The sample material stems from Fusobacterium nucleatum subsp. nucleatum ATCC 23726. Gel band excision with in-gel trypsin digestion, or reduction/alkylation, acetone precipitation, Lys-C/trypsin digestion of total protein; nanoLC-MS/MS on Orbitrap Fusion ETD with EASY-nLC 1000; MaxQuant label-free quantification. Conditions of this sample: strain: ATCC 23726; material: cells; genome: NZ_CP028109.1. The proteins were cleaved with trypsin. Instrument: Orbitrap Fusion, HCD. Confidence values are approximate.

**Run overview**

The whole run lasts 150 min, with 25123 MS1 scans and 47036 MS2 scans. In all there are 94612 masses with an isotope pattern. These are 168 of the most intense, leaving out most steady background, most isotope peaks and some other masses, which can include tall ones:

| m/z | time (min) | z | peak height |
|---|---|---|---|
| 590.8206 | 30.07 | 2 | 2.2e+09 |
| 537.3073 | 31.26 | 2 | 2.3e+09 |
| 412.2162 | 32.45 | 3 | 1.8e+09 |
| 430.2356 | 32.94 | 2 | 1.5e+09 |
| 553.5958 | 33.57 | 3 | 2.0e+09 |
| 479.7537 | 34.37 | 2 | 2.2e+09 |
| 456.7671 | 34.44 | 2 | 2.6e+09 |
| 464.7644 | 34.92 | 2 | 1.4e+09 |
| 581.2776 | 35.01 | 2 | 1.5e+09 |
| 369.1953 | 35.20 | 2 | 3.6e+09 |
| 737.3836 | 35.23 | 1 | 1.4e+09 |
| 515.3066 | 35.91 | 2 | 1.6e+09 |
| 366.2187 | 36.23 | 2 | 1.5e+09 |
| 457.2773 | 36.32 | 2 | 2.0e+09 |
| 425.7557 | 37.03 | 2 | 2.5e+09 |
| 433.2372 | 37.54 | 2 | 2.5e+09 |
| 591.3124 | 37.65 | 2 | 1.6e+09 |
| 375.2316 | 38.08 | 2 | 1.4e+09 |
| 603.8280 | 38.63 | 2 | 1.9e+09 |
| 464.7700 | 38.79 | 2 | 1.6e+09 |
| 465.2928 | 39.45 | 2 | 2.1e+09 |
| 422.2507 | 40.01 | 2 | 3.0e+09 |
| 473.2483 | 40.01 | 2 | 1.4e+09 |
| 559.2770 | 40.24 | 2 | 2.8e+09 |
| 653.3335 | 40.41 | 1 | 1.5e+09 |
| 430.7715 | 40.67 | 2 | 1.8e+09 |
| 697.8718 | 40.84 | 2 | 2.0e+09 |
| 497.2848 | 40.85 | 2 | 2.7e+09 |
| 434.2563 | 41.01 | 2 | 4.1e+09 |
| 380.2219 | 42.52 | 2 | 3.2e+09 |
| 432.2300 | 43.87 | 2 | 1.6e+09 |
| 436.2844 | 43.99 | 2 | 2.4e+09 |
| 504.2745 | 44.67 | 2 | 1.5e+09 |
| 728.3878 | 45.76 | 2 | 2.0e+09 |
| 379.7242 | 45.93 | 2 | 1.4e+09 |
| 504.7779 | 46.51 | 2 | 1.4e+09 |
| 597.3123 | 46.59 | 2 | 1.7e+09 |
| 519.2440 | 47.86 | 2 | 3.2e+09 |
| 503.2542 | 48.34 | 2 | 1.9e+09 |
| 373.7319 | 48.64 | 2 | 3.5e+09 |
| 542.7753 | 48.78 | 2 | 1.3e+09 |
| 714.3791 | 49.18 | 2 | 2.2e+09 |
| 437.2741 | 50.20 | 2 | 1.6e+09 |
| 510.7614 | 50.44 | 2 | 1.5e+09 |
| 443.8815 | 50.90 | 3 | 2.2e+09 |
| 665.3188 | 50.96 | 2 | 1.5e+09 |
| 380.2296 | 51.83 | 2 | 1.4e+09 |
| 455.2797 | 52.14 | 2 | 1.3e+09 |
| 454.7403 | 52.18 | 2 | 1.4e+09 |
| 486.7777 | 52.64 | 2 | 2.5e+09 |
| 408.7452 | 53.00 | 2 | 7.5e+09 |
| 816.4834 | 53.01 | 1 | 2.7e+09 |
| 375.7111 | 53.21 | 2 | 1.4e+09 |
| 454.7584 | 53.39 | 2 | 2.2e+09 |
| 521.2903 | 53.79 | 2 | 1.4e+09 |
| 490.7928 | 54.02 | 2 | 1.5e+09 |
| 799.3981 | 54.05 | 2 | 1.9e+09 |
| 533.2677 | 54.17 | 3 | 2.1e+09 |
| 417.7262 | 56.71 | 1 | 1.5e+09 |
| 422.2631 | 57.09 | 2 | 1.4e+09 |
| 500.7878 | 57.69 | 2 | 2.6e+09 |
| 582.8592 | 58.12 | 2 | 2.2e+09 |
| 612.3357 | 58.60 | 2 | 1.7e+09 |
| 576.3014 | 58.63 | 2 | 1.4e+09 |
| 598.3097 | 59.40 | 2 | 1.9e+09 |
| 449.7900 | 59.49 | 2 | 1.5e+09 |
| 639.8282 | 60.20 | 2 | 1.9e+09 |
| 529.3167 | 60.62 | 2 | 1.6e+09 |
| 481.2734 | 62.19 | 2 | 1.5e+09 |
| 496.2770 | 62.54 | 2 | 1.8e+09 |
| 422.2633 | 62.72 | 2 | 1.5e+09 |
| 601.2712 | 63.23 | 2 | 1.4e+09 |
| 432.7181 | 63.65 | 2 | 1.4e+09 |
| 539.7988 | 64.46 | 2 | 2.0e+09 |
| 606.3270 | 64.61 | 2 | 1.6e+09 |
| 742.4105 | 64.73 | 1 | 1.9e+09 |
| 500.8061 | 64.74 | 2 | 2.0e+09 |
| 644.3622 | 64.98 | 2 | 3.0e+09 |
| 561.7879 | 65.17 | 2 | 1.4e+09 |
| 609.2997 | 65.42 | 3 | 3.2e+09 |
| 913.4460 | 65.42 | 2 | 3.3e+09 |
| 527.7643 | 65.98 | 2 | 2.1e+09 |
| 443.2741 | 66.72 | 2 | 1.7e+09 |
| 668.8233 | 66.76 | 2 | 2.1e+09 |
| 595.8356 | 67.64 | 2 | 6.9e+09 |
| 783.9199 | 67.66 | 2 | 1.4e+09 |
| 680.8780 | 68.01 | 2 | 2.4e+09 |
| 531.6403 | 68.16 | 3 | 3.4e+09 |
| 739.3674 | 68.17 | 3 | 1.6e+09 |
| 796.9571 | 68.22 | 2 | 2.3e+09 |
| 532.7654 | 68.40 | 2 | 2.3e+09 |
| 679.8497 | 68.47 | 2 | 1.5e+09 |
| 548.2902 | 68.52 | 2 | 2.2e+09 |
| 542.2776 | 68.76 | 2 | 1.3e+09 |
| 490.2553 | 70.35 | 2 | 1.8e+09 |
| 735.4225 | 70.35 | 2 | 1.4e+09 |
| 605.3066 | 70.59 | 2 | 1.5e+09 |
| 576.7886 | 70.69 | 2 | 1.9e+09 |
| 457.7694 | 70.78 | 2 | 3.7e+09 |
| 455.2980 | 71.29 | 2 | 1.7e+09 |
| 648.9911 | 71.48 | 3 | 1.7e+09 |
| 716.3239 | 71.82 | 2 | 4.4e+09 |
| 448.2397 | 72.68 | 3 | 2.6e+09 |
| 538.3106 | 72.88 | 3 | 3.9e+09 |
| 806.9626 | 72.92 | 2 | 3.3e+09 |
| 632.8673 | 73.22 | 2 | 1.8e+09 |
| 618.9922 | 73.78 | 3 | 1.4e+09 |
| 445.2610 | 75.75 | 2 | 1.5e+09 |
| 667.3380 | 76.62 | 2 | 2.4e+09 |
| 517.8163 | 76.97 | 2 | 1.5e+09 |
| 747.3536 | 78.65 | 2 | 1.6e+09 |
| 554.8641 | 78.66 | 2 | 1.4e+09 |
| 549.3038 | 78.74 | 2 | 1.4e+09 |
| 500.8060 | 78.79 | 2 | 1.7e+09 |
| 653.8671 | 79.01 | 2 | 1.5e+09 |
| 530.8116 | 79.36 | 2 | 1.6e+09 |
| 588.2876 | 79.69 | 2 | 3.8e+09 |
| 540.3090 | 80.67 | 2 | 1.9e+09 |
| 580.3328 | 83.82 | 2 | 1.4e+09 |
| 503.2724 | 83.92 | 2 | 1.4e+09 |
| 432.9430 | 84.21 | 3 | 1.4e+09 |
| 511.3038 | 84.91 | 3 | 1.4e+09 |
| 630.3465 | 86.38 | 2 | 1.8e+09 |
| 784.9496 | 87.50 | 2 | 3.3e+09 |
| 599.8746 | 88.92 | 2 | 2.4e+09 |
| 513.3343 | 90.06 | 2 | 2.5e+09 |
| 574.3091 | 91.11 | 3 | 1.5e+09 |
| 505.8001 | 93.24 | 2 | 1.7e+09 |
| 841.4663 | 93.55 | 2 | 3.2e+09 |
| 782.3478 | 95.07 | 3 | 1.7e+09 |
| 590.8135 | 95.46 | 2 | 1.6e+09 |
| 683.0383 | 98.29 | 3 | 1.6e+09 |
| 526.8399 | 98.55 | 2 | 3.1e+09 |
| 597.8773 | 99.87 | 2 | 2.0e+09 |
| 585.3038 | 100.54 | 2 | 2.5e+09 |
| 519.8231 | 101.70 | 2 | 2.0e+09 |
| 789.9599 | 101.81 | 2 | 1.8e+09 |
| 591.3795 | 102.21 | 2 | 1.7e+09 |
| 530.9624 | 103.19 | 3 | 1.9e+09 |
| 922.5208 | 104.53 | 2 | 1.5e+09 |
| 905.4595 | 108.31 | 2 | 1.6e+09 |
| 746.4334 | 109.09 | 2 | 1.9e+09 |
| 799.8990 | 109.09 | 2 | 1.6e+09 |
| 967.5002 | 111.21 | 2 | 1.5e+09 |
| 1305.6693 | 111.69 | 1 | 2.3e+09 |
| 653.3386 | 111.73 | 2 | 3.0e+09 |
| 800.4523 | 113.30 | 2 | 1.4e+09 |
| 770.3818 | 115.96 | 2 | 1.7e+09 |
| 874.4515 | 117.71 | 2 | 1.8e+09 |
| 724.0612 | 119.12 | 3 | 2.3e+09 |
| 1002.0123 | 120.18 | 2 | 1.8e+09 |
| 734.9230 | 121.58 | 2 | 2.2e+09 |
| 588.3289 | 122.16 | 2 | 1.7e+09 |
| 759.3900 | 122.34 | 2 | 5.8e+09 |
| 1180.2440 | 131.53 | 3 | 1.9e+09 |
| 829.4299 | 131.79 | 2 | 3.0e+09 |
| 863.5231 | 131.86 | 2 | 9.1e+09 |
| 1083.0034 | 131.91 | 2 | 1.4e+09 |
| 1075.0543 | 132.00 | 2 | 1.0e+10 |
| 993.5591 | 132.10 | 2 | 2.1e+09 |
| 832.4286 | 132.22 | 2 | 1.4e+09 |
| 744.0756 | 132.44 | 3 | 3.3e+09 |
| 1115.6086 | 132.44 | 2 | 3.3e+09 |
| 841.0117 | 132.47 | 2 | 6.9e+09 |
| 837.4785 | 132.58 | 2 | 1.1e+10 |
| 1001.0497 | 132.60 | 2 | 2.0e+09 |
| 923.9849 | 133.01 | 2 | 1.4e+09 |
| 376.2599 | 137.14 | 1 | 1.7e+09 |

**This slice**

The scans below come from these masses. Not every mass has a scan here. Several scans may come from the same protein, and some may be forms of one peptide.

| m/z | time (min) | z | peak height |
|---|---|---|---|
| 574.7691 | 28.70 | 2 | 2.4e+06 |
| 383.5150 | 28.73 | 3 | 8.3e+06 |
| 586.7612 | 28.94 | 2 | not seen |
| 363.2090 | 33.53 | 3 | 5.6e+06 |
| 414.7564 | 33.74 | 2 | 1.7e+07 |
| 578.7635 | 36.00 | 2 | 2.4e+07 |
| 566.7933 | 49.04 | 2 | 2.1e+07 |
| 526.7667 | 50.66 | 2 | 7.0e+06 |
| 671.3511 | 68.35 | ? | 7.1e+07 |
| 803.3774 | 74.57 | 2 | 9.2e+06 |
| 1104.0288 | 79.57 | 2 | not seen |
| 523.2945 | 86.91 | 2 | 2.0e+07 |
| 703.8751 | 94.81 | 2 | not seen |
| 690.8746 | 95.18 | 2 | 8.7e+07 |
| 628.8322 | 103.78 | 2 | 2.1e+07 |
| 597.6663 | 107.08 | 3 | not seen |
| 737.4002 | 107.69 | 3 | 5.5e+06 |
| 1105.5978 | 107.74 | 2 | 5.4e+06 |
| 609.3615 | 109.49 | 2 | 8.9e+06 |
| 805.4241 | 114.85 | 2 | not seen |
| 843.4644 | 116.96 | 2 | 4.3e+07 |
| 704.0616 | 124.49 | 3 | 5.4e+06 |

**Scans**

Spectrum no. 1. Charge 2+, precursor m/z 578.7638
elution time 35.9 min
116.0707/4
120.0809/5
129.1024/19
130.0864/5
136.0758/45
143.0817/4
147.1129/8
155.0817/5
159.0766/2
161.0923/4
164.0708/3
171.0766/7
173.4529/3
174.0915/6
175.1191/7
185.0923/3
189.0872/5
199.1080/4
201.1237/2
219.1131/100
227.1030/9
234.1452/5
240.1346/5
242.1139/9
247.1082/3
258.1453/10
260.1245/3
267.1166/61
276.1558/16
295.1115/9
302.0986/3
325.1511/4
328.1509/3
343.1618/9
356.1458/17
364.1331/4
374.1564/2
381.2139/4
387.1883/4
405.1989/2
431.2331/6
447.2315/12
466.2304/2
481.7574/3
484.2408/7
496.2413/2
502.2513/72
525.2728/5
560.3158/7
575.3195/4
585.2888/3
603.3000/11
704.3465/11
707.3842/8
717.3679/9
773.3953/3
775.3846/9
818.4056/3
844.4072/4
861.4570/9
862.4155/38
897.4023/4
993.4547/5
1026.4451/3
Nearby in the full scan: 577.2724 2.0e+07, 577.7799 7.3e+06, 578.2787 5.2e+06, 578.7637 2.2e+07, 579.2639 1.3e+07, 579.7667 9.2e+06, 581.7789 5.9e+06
Suggested sequence: YMSATTPEEK, probability 99%
Fragment assignments: 129.1024 y1-H2O | 130.0864 y1-NH3 | 136.0758 Imm-Y | 147.1129 y1 | 159.0766 int(SA) | 199.1080 int(TP) | 227.1030 int(PE) | 242.1139 int(SAT-H2O) | 258.1453 y2-H2O | 260.1245 int(SAT) | 267.1166 a2 | 276.1558 y2 | 295.1115 b2 | 328.1509 int(TPE) | 356.1458 int(PEE) | 364.1331 b3-H2O | 387.1883 y3-H2O | 405.1989 y3 | 484.2408 y4-H2O | 502.2513 y4 | 585.2888 y5-H2O | 603.3000 y5 | 704.3465 y6 | 775.3846 y7 | 844.4072 y8-H2O | 862.4155 y8 | 993.4547 y9

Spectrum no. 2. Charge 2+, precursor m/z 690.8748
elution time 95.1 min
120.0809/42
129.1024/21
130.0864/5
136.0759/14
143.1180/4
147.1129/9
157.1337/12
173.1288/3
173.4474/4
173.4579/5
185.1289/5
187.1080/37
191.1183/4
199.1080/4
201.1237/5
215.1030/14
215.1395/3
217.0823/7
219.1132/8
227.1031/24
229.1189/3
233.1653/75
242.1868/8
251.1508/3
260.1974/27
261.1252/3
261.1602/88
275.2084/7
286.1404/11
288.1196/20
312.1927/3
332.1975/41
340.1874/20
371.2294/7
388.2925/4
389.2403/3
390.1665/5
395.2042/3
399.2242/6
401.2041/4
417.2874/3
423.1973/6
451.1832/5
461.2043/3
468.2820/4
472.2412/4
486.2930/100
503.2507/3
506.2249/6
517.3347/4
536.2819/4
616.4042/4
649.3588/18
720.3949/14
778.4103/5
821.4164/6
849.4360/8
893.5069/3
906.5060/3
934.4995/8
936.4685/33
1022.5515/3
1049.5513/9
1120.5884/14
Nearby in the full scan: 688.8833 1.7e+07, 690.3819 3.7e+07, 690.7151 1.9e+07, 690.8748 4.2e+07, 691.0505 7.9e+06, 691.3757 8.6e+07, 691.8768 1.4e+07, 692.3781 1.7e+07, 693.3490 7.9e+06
Suggested sequence: LFAISEAYPELK, probability 99%
Fragment assignments: 120.0809 Imm-F | 129.1024 y1-H2O | 130.0864 y1-NH3 | 136.0759 Imm-Y | 147.1129 y1 | 157.1337 int(AI-CO) | 173.1288 int(IS-CO) | 185.1289 int(AI) | 191.1183 int(FA-CO) | 199.1080 int(PE-CO) | 201.1237 int(IS) | 217.0823 int(SE) | 219.1132 int(FA) | 227.1031 int(PE) | 233.1653 a2 | 242.1868 y2-H2O | 260.1974 y2 | 261.1252 int(YP) | 261.1602 b2 | 288.1196 int(SEA) | 332.1975 b3 | 340.1874 int(PEL) | 371.2294 y3-H2O | 389.2403 y3 | 390.1665 int(YPE) | 401.2041 int(AISE) | 451.1832 int(SEAY) | 461.2043 int(EAYP) | 468.2820 y4-H2O | 486.2930 y4 | 503.2507 int(YPEL) | 649.3588 y5 | 720.3949 y6 | 849.4360 y7 | 936.4685 y8 | 1049.5513 y9 | 1120.5884 y10

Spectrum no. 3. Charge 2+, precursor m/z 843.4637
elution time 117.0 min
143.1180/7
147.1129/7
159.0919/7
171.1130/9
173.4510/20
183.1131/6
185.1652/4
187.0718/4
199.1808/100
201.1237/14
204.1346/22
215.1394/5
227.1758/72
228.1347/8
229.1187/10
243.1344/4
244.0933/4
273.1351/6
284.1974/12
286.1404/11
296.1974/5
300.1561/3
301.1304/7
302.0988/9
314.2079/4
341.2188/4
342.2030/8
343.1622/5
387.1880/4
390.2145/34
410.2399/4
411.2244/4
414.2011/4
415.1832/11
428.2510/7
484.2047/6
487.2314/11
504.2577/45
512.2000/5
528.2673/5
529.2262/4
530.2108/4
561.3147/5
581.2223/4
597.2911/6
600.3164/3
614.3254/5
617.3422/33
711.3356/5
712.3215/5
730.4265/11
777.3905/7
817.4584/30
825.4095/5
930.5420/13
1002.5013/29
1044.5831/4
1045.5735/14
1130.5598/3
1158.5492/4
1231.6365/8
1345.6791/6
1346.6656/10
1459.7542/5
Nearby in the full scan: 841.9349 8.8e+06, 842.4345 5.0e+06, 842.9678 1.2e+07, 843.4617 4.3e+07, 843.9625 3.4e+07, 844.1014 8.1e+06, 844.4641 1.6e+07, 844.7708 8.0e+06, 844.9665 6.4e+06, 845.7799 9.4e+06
Suggested sequence: no peptide assigned

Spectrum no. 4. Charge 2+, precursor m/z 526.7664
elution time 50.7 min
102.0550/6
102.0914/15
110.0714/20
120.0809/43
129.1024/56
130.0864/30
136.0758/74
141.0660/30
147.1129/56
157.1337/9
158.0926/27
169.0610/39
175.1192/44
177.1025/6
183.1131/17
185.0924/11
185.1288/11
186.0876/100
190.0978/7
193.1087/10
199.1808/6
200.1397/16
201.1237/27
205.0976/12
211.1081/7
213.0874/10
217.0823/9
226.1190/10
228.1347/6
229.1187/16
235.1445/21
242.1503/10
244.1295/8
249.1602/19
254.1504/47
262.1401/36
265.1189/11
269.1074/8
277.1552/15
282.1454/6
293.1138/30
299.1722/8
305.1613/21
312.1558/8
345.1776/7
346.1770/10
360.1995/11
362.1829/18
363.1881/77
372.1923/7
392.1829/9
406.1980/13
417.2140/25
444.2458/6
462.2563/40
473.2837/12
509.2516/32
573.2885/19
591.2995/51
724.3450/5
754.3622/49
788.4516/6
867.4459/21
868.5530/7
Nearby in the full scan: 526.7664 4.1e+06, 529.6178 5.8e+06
Suggested sequence: ANLYEVTDK, probability 99%
Fragment assignments: 102.0550 Imm-E | 129.1024 y1-H2O | 130.0864 y1-NH3 | 136.0758 Imm-Y | 147.1129 y1 | 158.0926 a2 | 169.0610 b2-NH3 | 183.1131 int(VT-H2O) | 186.0876 b2 | 200.1397 int(NL-CO) | 201.1237 int(VT) | 211.1081 int(EV-H2O) | 217.0823 int(TD) | 228.1347 int(NL) | 229.1187 int(EV) | 244.1295 y2-H2O | 249.1602 int(LY-CO) | 262.1401 y2 | 265.1189 int(YE-CO) | 277.1552 int(LY) | 282.1454 b3-NH3 | 293.1138 int(YE) | 299.1722 b3 | 345.1776 y3-H2O | 363.1881 y3 | 392.1829 int(YEV) | 406.1980 int(LYE) | 444.2458 y4-H2O | 462.2563 y4 | 573.2885 y5-H2O | 591.2995 y5 | 754.3622 y6 | 867.4459 y7

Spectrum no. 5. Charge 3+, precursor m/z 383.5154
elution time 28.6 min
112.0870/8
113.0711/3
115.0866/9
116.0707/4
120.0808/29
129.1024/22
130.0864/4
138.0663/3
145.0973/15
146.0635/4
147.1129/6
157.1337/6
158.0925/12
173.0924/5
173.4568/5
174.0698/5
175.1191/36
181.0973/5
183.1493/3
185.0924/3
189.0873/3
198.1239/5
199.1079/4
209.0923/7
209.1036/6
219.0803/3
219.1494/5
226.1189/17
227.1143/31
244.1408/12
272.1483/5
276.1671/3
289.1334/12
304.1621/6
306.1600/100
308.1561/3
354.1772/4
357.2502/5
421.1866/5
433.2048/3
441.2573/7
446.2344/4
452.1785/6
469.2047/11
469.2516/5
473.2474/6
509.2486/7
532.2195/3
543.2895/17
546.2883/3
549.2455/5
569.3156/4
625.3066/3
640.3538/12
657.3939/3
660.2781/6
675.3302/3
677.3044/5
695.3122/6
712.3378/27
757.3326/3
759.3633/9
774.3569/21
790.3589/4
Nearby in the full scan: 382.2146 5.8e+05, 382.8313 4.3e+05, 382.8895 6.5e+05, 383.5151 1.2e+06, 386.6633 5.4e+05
Suggested sequence: MSRPQQDMR, probability 99%
Fragment assignments: 112.0870 Imm-R-NH3 | 158.0925 y1-NH3 | 175.1191 y1 | 219.0803 b2 | 289.1334 y2-NH3 | 306.1600 y2 | 354.1772 int(PQQ) | 421.1866 y3 | 469.2047 int(PQQD) | 469.2516 int(SRPQ) | 509.2486 y8 2+ | 532.2195 y4-NH3 | 549.2455 y4 | 660.2781 y5-NH3 | 677.3044 y5 | 757.3326 y6-NH3 | 774.3569 y6

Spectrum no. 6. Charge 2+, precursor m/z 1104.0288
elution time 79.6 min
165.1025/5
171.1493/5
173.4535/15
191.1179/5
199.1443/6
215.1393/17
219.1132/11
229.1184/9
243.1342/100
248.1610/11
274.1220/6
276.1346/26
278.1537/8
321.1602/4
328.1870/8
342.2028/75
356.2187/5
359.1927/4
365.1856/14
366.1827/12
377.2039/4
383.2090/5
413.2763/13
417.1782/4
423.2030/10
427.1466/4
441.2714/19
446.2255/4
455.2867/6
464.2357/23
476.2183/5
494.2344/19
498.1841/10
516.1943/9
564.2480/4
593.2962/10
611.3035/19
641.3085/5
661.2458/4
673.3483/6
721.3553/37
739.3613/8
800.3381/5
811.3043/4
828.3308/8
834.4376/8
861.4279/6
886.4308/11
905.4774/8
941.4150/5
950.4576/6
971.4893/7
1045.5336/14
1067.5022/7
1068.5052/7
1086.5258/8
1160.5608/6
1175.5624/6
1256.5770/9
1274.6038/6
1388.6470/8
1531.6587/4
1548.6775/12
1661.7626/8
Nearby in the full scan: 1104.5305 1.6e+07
Suggested sequence: not identified

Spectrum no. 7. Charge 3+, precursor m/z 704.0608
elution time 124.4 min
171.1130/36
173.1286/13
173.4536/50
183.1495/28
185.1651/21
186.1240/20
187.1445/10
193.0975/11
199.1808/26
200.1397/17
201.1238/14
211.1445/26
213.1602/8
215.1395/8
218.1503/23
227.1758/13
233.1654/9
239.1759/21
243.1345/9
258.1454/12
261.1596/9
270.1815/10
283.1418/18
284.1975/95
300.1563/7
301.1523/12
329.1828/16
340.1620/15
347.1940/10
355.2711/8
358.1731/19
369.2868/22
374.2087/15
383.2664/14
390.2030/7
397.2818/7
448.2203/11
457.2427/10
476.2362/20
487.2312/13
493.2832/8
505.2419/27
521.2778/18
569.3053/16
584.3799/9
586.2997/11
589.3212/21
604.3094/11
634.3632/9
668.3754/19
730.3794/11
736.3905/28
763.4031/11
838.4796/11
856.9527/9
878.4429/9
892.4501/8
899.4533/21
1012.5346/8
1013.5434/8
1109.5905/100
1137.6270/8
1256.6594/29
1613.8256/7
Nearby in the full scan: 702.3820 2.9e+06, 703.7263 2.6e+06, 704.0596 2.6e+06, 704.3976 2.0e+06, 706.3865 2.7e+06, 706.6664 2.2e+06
Suggested sequence: IGLIVGN(deam)GKFPLYFIEEAK with an M+1 precursor, probability 90%
Fragment assignments: 171.1130 b2 | 200.1397 y2-H2O | 201.1238 y2-NH3 | 218.1503 y2 | 270.1815 int(IVG) | 284.1975 b3 | 301.1523 int(N(deam)GK) | 329.1828 y3-H2O | 347.1940 y3 | 358.1731 int(GN(deam)GK) | 369.2868 a4 | 374.2087 int(PLY) | 383.2664 int(GLIV) | 390.2030 int(FIE) | 397.2818 b4 | 448.2203 int(N(deam)GKF) | 476.2362 y4 | 521.2778 int(FPLY) | 589.3212 y5 | 634.3632 int(PLYFI) | 736.3905 y6 | 763.4031 int(PLYFIE) | 856.9527 y15 2+ | 899.4533 y7 | 1012.5346 y8 | 1013.5434 y8 iso1 | 1109.5905 y9 | 1256.6594 y10 | 1613.8256 y14

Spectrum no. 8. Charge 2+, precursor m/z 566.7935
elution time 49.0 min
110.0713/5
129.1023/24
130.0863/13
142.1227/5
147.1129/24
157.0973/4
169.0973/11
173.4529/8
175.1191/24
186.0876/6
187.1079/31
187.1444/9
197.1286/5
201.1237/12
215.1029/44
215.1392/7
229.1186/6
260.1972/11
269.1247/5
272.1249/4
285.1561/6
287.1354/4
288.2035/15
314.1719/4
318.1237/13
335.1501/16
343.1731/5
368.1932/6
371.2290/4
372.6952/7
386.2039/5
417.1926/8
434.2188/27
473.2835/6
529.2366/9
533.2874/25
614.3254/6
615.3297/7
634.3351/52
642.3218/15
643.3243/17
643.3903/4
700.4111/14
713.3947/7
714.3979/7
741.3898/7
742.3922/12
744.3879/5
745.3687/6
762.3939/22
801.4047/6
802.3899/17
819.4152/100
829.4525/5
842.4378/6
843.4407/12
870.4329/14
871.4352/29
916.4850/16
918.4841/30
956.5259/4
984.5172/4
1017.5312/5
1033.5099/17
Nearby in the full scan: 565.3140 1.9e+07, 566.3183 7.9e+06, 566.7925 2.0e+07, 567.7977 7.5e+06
Suggested sequence: VDVGQTVVC(cam)R, probability 99%
Fragment assignments: 129.1023 int(VG-CO) | 157.0973 int(VG) | 175.1191 y1 | 186.0876 int(GQ) | 187.1079 a2 | 201.1237 int(TV) | 215.1029 b2 | 269.1247 int(GQT-H2O) | 272.1249 int(DVG) | 285.1561 int(VGQ) | 287.1354 int(GQT) | 314.1719 b3 | 318.1237 y2-NH3 | 335.1501 y2 | 372.6952 y6-H2O 2+ | 386.2039 int(VGQT) | 417.1926 y3-NH3 | 434.2188 y3 | 533.2874 y4 | 634.3351 y5 | 744.3879 y6-H2O | 745.3687 y6-NH3 | 762.3939 y6 | 801.4047 y7-H2O | 802.3899 y7-NH3 | 819.4152 y7 | 918.4841 y8 | 1033.5099 y9
Probable co-eluting peptide: RADEGIVELK/2 at m/z 565.31, with 147.1129 y1 | 260.1972 y2 | 343.1731 b3 | 529.2366 b5 | 642.3218 b6 | 741.3898 b7 | 870.4329 b8

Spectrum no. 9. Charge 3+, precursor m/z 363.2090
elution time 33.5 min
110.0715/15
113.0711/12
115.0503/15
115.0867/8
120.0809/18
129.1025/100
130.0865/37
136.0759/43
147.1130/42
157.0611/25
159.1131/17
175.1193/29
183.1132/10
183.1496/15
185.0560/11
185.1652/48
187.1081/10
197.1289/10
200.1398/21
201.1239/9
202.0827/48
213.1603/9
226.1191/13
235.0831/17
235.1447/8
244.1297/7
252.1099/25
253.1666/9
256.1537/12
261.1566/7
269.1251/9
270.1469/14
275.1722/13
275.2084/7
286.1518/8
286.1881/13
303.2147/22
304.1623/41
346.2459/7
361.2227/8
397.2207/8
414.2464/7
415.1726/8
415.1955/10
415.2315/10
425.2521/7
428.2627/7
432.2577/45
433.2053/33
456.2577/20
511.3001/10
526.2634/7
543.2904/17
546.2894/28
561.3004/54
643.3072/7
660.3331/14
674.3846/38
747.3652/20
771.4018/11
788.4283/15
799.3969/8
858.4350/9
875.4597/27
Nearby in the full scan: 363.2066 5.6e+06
Suggested sequence: IVSNLEERK, probability 99%
Fragment assignments: 129.1025 y1-H2O | 130.0865 y1-NH3 | 147.1130 y1 | 185.1652 a2 | 213.1603 b2 | 286.1881 y2-NH3 | 303.2147 y2 | 414.2464 y3-H2O | 415.1955 int(EER) | 415.2315 y3-NH3 | 432.2577 y3 | 543.2904 y4-H2O | 561.3004 y4 | 674.3846 y5 | 771.4018 y6-NH3 | 788.4283 y6 | 858.4350 y7-NH3 | 875.4597 y7

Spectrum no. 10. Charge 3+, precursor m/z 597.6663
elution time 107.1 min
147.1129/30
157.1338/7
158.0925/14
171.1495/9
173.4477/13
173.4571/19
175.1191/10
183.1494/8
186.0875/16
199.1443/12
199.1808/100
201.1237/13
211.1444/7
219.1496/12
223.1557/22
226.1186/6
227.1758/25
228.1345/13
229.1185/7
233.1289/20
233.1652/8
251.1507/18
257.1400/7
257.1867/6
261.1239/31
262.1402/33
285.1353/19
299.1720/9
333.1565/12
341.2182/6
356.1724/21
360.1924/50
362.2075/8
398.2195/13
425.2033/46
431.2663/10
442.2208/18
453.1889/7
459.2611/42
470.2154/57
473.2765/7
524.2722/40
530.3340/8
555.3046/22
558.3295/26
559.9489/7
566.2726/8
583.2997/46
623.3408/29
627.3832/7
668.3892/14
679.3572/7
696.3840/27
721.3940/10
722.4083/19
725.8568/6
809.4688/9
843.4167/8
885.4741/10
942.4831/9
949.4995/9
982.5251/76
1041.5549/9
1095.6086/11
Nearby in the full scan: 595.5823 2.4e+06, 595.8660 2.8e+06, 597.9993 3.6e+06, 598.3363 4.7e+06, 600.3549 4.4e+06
Suggested sequence: LLNAFHIPYVVVYDK, probability 99%
Fragment assignments: 147.1129 y1 | 199.1808 a2 | 227.1758 b2 | 262.1402 y2 | 299.1720 int(LNA) | 333.1565 int(NAF) | 341.2182 b3 | 356.1724 int(AFH) | 360.1924 int(PYV) | 362.2075 int(YVV) | 398.2195 int(FHI) | 425.2033 y3 | 459.2611 int(PYVV) | 470.2154 int(NAFH) | 473.2765 int(IPYV) | 524.2722 y4 | 558.3295 int(PYVVV) | 623.3408 y5 | 668.3892 a6 | 679.3572 b6-NH3 | 696.3840 b6 | 721.3940 int(PYVVVY) | 722.4083 y6 | 809.4688 b7 | 885.4741 y7 | 982.5251 y8 | 1095.6086 y9

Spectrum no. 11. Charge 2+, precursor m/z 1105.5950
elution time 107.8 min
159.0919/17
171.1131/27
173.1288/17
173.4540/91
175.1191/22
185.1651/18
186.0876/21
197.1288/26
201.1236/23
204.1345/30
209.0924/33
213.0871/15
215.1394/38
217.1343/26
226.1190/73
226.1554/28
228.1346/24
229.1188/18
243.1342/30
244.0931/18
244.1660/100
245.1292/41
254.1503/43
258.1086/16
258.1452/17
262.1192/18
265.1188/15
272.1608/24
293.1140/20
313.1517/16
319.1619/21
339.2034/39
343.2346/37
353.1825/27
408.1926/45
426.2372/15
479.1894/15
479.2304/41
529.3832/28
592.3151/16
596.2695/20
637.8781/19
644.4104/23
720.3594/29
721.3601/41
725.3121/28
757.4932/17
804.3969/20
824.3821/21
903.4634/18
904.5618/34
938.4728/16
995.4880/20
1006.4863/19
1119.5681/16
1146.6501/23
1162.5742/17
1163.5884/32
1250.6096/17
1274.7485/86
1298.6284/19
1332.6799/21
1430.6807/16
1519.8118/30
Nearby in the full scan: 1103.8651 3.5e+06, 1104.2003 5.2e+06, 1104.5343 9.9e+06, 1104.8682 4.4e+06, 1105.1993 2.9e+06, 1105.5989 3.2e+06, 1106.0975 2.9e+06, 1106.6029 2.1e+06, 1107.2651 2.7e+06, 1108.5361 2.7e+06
Suggested sequence: NKPFYALETVINSNYIVPK, probability 90%
Fragment assignments: 226.1190 b2-NH3 | 226.1554 y2-H2O | 244.1660 y2 | 343.2346 y3 | 721.3601 b6 | 1146.6501 y10 | 1163.5884 b10

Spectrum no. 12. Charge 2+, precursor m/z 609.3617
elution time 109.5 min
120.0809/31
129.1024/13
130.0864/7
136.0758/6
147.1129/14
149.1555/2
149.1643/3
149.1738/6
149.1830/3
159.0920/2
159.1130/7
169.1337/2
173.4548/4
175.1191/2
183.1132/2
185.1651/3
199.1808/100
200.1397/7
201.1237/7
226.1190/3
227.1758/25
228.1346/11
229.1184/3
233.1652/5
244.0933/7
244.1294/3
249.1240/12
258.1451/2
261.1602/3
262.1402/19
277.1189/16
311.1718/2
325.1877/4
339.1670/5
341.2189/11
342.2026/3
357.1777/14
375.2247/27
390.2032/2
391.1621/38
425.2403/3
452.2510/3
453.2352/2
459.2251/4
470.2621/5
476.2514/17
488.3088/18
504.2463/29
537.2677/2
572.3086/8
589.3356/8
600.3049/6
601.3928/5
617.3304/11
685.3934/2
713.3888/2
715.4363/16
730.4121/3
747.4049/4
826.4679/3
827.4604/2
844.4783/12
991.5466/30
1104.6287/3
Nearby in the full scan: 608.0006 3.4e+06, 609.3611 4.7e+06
Suggested sequence: LIFENLILDK, probability 99%
Fragment assignments: 120.0809 Imm-F | 129.1024 y1-H2O | 130.0864 y1-NH3 | 147.1129 y1 | 199.1808 a2 | 200.1397 int(NL-CO) | 201.1237 int(LD-CO) | 227.1758 b2 | 228.1346 int(NL) | 229.1184 int(LD) | 233.1652 int(IF-CO) | 244.0933 int(EN) | 244.1294 y2-H2O | 249.1240 int(FE-CO) | 261.1602 int(IF) | 262.1402 y2 | 277.1189 int(FE) | 339.1670 int(ENL-H2O) | 341.2189 int(NLI) | 342.2026 int(ILD) | 357.1777 int(ENL) | 375.2247 y3 | 390.2032 int(IFE) | 391.1621 int(FEN) | 470.2621 int(ENLI) | 488.3088 y4 | 504.2463 int(IFEN) | 589.3356 a5 | 600.3049 b5-NH3 | 601.3928 y5 | 617.3304 b5 | 713.3888 b6-NH3 | 715.4363 y6 | 730.4121 b6 | 826.4679 b7-NH3 | 844.4783 y7 | 991.5466 y8 | 1104.6287 y9

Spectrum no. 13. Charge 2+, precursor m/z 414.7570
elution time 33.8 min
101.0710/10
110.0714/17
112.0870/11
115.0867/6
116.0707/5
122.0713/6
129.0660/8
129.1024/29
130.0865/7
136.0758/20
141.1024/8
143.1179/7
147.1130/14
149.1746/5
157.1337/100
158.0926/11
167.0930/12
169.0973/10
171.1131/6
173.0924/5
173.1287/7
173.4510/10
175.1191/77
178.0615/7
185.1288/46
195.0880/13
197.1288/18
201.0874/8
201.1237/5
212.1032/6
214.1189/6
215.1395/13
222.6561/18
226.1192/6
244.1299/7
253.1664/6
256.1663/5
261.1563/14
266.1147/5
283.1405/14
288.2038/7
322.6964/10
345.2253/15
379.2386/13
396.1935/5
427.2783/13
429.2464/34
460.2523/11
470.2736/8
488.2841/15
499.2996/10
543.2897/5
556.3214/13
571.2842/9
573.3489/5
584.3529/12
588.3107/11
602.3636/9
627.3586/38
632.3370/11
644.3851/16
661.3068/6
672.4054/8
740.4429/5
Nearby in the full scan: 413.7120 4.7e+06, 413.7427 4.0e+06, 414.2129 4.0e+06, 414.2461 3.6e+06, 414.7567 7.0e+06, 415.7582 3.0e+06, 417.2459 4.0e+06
Suggested sequence: ALAEIRR, probability 98%
Fragment assignments: 112.0870 Imm-R-NH3 | 157.1337 a2 | 158.0926 y1-NH3 | 173.0924 int(AE-CO) | 175.1191 y1 | 185.1288 b2 | 201.0874 int(AE) | 256.1663 b3 | 322.6964 y5 2+ | 379.2386 y6 2+ | 427.2783 y3-NH3 | 470.2736 int(AEIR) | 556.3214 y4-NH3 | 573.3489 y4 | 627.3586 y5-NH3 | 644.3851 y5 | 740.4429 y6-NH3

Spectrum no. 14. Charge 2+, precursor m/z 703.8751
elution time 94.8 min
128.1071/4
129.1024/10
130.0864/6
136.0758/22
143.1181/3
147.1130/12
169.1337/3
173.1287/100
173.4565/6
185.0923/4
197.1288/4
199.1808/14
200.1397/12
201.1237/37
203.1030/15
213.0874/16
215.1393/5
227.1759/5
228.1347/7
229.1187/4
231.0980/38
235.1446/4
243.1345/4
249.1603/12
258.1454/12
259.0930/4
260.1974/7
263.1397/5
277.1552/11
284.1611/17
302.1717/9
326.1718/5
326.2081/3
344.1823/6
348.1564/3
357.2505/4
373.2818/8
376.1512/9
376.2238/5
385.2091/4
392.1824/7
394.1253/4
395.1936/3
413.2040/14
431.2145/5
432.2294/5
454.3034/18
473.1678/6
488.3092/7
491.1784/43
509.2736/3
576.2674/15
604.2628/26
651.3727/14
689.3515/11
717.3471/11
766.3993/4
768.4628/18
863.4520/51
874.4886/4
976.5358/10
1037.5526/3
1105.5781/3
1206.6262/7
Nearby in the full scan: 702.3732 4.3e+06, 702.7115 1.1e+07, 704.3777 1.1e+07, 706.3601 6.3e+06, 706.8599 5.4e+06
Suggested sequence: SITELPDYDLLK, probability 99%
Fragment assignments: 129.1024 y1-H2O | 130.0864 y1-NH3 | 136.0758 Imm-Y | 147.1130 y1 | 173.1287 a2 | 185.0923 int(PD-CO) | 197.1288 int(IT-H2O) | 199.1808 int(LL-CO) | 201.1237 b2 | 203.1030 int(TE-CO) | 213.0874 int(PD) | 215.1393 int(IT) | 227.1759 int(LL) | 229.1187 int(DL) | 231.0980 int(TE) | 243.1345 int(EL) | 260.1974 y2 | 284.1611 b3-H2O | 302.1717 b3 | 326.1718 int(LPD) | 344.1823 int(ITE) | 373.2818 y3 | 376.1512 int(PDY) | 392.1824 int(YDL) | 394.1253 int(DYD) | 413.2040 b4-H2O | 431.2145 b4 | 432.2294 y7 2+ | 488.3092 y4 | 491.1784 int(PDYD) | 604.2628 int(PDYDL) | 651.3727 y5 | 717.3471 int(PDYDLL) | 766.3993 y6 | 863.4520 y7 | 976.5358 y8 | 1105.5781 y9 | 1206.6262 y10

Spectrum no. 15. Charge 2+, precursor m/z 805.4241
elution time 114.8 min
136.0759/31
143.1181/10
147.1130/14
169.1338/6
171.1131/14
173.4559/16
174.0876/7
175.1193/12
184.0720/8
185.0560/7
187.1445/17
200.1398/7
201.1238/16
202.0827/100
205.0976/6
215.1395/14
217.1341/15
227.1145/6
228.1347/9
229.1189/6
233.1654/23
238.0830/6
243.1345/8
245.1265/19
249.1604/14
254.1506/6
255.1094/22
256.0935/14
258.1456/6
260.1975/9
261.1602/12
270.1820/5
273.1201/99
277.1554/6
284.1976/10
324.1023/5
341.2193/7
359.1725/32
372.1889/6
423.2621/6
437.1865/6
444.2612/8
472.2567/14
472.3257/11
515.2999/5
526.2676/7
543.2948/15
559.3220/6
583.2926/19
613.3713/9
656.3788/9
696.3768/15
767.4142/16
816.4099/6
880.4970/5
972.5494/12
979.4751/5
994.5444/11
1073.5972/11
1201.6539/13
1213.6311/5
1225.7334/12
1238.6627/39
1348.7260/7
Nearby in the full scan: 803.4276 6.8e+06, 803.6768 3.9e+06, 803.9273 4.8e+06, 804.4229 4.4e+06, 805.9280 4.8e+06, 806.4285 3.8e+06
Suggested sequence: NSAVPFNIALC(cam)YLK, probability 99%
Fragment assignments: 136.0759 Imm-Y | 143.1181 int(AV-CO) | 147.1130 y1 | 171.1131 int(AV) | 174.0876 a2 | 184.0720 b2-H2O | 185.0560 b2-NH3 | 200.1398 int(NI-CO) | 202.0827 b2 | 228.1347 int(NI) | 245.1265 a3 | 249.1604 int(YL-CO) | 255.1094 b3-H2O | 256.0935 b3-NH3 | 258.1456 int(SAV) | 260.1975 y2 | 273.1201 b3 | 277.1554 int(YL) | 324.1023 int(C(cam)Y) | 359.1725 int(PFN) | 372.1889 b4 | 423.2621 y3 | 437.1865 int(LC(cam)Y) | 472.2567 int(PFNI) | 543.2948 int(PFNIA) | 583.2926 y4 | 656.3788 int(PFNIAL) | 696.3768 y5 | 767.4142 y6 | 880.4970 y7 | 994.5444 y8 | 1238.6627 y10

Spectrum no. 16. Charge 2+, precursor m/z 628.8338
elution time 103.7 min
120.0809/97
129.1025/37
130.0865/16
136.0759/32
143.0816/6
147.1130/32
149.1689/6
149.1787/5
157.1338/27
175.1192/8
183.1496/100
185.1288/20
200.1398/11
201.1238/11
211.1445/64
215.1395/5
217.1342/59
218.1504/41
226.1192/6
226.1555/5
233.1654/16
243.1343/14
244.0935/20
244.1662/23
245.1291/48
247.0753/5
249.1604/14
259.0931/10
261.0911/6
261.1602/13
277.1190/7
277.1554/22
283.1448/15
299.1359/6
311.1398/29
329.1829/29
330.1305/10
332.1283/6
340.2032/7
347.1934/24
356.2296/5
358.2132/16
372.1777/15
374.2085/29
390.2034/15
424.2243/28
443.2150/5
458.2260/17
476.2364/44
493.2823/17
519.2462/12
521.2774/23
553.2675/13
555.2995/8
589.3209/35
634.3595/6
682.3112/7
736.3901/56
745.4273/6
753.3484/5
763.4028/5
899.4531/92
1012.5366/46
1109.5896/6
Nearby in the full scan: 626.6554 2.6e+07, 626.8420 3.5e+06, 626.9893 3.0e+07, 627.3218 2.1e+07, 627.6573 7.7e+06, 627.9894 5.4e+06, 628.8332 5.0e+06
Suggested sequence: FPLYFIEEAK, probability 99%
Fragment assignments: 120.0809 Imm-F | 129.1025 y1-H2O | 130.0865 y1-NH3 | 136.0759 Imm-Y | 147.1130 y1 | 183.1496 int(PL-CO) | 200.1398 y2-H2O | 201.1238 y2-NH3 | 211.1445 int(PL) | 215.1395 int(IE-CO) | 217.1342 a2 | 218.1504 y2 | 233.1654 int(FI-CO) | 243.1343 int(IE) | 245.1291 b2 | 249.1604 int(LY-CO) | 259.0931 int(EE) | 261.1602 int(FI) | 277.1554 int(LY) | 283.1448 int(YF-CO) | 311.1398 int(YF) | 329.1829 y3-H2O | 330.1305 int(EEA) | 340.2032 b3-H2O | 347.1934 y3 | 358.2132 b3 | 372.1777 int(IEE) | 374.2085 int(PLY) | 390.2034 int(FIE) | 424.2243 int(LYF) | 443.2150 int(IEEA) | 458.2260 y4-H2O | 476.2364 y4 | 493.2823 a4 | 519.2462 int(FIEE) | 521.2774 b4 | 553.2675 int(YFIE) | 555.2995 y9 2+ | 589.3209 y5 | 634.3595 int(PLYFI) | 736.3901 y6 | 763.4028 int(PLYFIE) | 899.4531 y7 | 1012.5366 y8 | 1109.5896 y9

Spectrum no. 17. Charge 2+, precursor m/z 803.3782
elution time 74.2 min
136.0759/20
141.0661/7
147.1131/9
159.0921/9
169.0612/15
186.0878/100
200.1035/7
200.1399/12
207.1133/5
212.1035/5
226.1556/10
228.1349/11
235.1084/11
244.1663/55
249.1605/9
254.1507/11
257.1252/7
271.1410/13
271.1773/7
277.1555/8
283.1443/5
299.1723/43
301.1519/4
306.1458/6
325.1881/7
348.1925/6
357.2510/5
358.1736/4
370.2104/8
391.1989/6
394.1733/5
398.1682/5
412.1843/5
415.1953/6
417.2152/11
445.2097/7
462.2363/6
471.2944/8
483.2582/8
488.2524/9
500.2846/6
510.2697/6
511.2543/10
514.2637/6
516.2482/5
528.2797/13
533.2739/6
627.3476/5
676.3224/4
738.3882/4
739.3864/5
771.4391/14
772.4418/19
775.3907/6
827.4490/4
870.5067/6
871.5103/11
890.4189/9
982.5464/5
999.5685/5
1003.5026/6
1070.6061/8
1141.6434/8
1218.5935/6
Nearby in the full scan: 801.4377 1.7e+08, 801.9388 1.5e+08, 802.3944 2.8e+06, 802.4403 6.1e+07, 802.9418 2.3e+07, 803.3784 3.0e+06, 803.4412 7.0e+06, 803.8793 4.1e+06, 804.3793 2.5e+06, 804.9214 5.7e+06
Suggested sequence: NSWSQIDVQMQNR, probability 90%
Fragment assignments: 159.0921 Imm-W | 676.3224 y5 | 775.3907 y6 | 890.4189 y7 | 1003.5026 y8 | 1218.5935 y10

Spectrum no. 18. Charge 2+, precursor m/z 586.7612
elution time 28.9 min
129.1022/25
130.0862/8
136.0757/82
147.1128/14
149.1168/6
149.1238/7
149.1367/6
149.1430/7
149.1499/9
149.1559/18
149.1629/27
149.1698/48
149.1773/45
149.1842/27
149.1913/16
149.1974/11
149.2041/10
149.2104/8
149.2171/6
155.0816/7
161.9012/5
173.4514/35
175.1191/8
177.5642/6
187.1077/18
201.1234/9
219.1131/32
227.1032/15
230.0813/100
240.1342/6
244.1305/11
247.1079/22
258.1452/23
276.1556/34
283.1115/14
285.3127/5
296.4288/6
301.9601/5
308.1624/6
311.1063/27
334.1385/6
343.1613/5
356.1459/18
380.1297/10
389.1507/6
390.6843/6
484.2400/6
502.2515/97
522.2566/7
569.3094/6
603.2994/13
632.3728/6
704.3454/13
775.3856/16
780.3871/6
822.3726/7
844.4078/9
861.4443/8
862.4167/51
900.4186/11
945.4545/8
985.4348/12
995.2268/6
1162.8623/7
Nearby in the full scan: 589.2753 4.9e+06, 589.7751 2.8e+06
Against scan 1, this peptide measures about 15.99 Da heavier. Recurring here: scan 1's y1, y2, y4, y5, y6, y7 and y8. Shifted by that mass: that scan's b2 to 311.1063.
Suggested sequence: YM(ox)SATTPEEK, probability 99%
Fragment assignments: 129.1022 y1-H2O | 130.0862 y1-NH3 | 136.0757 Imm-Y | 147.1128 y1 | 247.1079 b2-CH4SO | 258.1452 y2-H2O | 276.1556 y2 | 283.1115 a2 | 311.1063 b2 | 334.1385 b3-CH4SO | 356.1459 int(PEE) | 380.1297 b3-H2O | 484.2400 y4-H2O | 502.2515 y4 | 603.2994 y5 | 704.3454 y6 | 775.3856 y7 | 844.4078 y8-H2O | 862.4167 y8 | 945.4545 y9-CH4SO

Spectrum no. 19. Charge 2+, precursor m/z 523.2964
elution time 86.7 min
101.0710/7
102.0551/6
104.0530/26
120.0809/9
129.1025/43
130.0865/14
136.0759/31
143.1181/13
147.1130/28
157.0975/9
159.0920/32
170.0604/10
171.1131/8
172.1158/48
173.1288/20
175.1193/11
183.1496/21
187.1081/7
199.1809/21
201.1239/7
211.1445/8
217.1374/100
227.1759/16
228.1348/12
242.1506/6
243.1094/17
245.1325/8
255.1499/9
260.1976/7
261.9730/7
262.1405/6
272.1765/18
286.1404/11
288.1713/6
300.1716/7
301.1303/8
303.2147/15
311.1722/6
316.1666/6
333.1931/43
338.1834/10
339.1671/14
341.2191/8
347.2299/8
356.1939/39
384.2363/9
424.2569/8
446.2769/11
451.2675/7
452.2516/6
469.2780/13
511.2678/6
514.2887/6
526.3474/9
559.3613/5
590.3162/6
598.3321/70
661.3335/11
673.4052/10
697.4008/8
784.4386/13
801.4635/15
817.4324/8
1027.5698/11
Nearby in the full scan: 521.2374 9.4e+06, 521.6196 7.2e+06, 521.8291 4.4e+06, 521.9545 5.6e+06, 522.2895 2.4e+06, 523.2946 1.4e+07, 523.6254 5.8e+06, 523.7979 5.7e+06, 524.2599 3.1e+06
Suggested sequence: MIQNLIWK, probability 99%
Fragment assignments: 101.0710 Imm-Q | 104.0530 Imm-M | 129.1025 y1-H2O | 130.0865 y1-NH3 | 147.1130 y1 | 159.0920 Imm-W | 217.1374 a2 | 245.1325 b2 | 316.1666 y2-NH3 | 333.1931 y2 | 341.2191 int(NLI) | 356.1939 int(IQN) | 446.2769 y3 | 469.2780 int(IQNL) | 514.2887 p-H2O 2+ | 559.3613 y4 | 673.4052 y5 | 784.4386 y6-NH3 | 801.4635 y6

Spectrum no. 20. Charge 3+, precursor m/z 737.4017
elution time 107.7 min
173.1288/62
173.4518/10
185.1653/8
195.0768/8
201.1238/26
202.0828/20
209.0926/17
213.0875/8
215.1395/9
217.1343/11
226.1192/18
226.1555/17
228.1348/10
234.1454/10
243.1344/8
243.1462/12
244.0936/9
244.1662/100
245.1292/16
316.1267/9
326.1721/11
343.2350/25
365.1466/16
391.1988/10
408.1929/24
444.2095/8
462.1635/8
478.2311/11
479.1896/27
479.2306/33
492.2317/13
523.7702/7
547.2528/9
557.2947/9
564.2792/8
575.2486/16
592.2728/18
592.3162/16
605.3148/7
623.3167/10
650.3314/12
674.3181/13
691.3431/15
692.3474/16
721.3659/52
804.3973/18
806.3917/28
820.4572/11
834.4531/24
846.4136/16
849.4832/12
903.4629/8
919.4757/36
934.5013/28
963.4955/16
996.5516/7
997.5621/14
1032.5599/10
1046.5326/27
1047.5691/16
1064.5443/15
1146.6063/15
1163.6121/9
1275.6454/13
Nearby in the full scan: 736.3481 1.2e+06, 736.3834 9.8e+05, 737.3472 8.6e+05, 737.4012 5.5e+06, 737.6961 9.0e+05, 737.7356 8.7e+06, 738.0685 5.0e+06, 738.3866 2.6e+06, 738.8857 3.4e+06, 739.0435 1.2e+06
The same neutral mass as scan 11, at another charge and at about the same time. Recurring here: that scan's b6, b10, y2 and y3.
Suggested sequence: NKPFYALETVINSNYIVPK, probability 99%
Fragment assignments: 226.1192 b2-NH3 | 226.1555 y2-H2O | 243.1462 b2 | 244.1662 y2 | 316.1267 int(NSN) | 343.2350 y3 | 365.1466 int(SNY) | 391.1988 int(NYI) | 408.1929 int(PFY) | 478.2311 int(SNYI) | 479.1896 int(NSNY) | 479.2306 int(PFYA) | 523.7702 b9-H2O 2+ | 592.3162 int(PFYAL) | 650.3314 b5 | 721.3659 b6 | 820.4572 y7 | 834.4531 b7 | 934.5013 y8 | 963.4955 b8 | 1046.5326 b9-H2O | 1064.5443 b9 | 1163.6121 b10
Probable co-eluting peptide: SIENLLNSIEESK/2 at m/z 738.38, with 201.1238 b2 | 234.1454 y2 | 444.2095 b4 | 492.2317 y4 | 557.2947 b5 | 605.3148 y5 | 692.3474 y6 | 806.3917 y7 | 919.4757 y8 | 1032.5599 y9 | 1146.6063 y10 | 1275.6454 y11

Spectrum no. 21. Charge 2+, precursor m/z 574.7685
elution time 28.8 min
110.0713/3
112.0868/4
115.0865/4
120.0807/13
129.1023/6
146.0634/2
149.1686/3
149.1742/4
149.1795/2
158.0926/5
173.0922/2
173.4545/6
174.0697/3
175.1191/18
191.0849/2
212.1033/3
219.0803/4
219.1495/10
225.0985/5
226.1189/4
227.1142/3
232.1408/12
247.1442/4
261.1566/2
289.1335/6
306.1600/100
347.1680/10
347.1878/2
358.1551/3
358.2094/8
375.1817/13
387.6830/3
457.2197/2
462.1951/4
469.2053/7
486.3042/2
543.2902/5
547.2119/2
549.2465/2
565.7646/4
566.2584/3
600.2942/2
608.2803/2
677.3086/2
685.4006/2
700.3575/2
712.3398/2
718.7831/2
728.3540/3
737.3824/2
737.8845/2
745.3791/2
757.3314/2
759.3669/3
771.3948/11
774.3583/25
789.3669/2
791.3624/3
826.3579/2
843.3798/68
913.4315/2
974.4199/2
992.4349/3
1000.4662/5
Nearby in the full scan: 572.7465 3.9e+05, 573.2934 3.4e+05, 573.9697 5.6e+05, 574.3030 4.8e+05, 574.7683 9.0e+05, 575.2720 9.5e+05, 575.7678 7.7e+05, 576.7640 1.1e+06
Same neutral mass as scan 5, at another charge and at about the same time. Recurring here: that scan's b2, y1, y2, y4, y5 and y6.
Suggested sequence: MSRPQQDMR, probability 99%
Fragment assignments: 112.0868 Imm-R-NH3 | 158.0926 y1-NH3 | 175.1191 y1 | 191.0849 a2 | 219.0803 b2 | 226.1189 int(PQ) | 289.1335 y2-NH3 | 306.1600 y2 | 347.1878 a3 | 358.1551 b3-NH3 | 375.1817 b3 | 387.6830 y6 2+ | 457.2197 y7-NH3 2+ | 469.2053 int(PQQD) | 549.2465 y4 | 565.7646 p-H2O 2+ | 566.2584 p-NH3 2+ | 600.2942 b5 | 677.3086 y5 | 700.3575 a6 | 728.3540 b6 | 757.3314 y6-NH3 | 774.3583 y6 | 826.3579 b7-NH3 | 843.3798 b7 | 913.4315 y7-NH3 | 974.4199 b8 | 1000.4662 y8-NH3
Probable co-eluting peptide: VFAGAEHSHVAQKPNK/3 at m/z 573.97, with 247.1442 b2 | 261.1566 y2 | 358.2094 y3 | 486.3042 y4 | 685.4006 y6 | 712.3398 b7

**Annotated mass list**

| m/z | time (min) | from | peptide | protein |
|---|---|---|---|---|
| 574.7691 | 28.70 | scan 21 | MSRPQQDMR | Septum site-determining protein MinC (D5RAK5) |
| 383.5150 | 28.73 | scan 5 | MSRPQQDMR | Septum site-determining protein MinC (D5RAK5) |
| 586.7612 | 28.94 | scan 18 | YM(ox)SATTPEEK | lemA |
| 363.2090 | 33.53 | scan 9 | IVSNLEERK | scpB |
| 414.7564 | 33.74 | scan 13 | ALAEIRR | Tetratricopeptide repeat family protein (D5RC47) |
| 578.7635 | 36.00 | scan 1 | YMSATTPEEK | lemA |
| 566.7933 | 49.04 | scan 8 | VDVGQTVVC(cam)R | Septum site-determining protein MinC (D5RAK5) |
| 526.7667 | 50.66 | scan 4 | ANLYEVTDK | scpB |
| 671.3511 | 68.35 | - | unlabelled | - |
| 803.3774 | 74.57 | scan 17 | NSWSQIDVQMQNR | lemA |
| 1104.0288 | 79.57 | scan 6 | unlabelled | - |
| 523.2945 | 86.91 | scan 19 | MIQNLIWK | Uncharacterized protein (D5RC42) |
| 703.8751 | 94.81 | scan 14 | SITELPDYDLLK | scpB |
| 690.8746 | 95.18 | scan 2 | LFAISEAYPELK | lemA |
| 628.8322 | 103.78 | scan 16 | FPLYFIEEAK | Septum site-determining protein MinC (D5RAK5) |
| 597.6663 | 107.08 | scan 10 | LLNAFHIPYVVVYDK | Uncharacterized protein (D5RC42) |
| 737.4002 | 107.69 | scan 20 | NKPFYALETVINSNYIVPK | Uncharacterized protein (D5RC42) |
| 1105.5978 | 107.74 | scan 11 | NKPFYALETVINSNYIVPK | Uncharacterized protein (D5RC42) |
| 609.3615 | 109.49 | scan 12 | LIFENLILDK | Septum site-determining protein MinC (D5RAK5) |
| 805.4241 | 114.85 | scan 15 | NSAVPFNIALC(cam)YLK | Tetratricopeptide repeat family protein (D5RC47) |
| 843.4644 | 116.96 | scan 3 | unlabelled | - |
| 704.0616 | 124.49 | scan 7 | IGLIVGN(deam)GKFPLYFIEEAK with an M+1 precursor | Septum site-determining protein MinC (D5RAK5) |

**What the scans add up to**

- Scans 1, 2, 17 and 18: 3 peptides of LemA family protein (lemA, D5RCH2). These scans cover residues 34-46, 78-87 and 101-112 of its 183 residues.
- Scans 4, 9 and 14: 3 peptides of Segregation and condensation protein B (scpB, D5RDX4). These scans cover residues 117-125, 139-147 and 156-167 of its 181 residues.
- Scans 5, 7, 8, 12, 16 and 21: 5 peptides of Septum site-determining protein MinC (HMPREF0397_0240, D5RAK5). These scans cover residues 4-22, 80-89, 164-173 and 206-214 of its 267 residues.
- Scans 10, 11, 19 and 20: 3 peptides of Uncharacterized protein (HMPREF0397_0777, D5RC42). These scans cover residues 337-351, 371-378 and 406-424 of its 438 residues.
- Scans 13 and 15: 2 peptides of Tetratricopeptide repeat family protein (HMPREF0397_0782, D5RC47). These scans cover residues 42-55 and 69-75 of its 158 residues.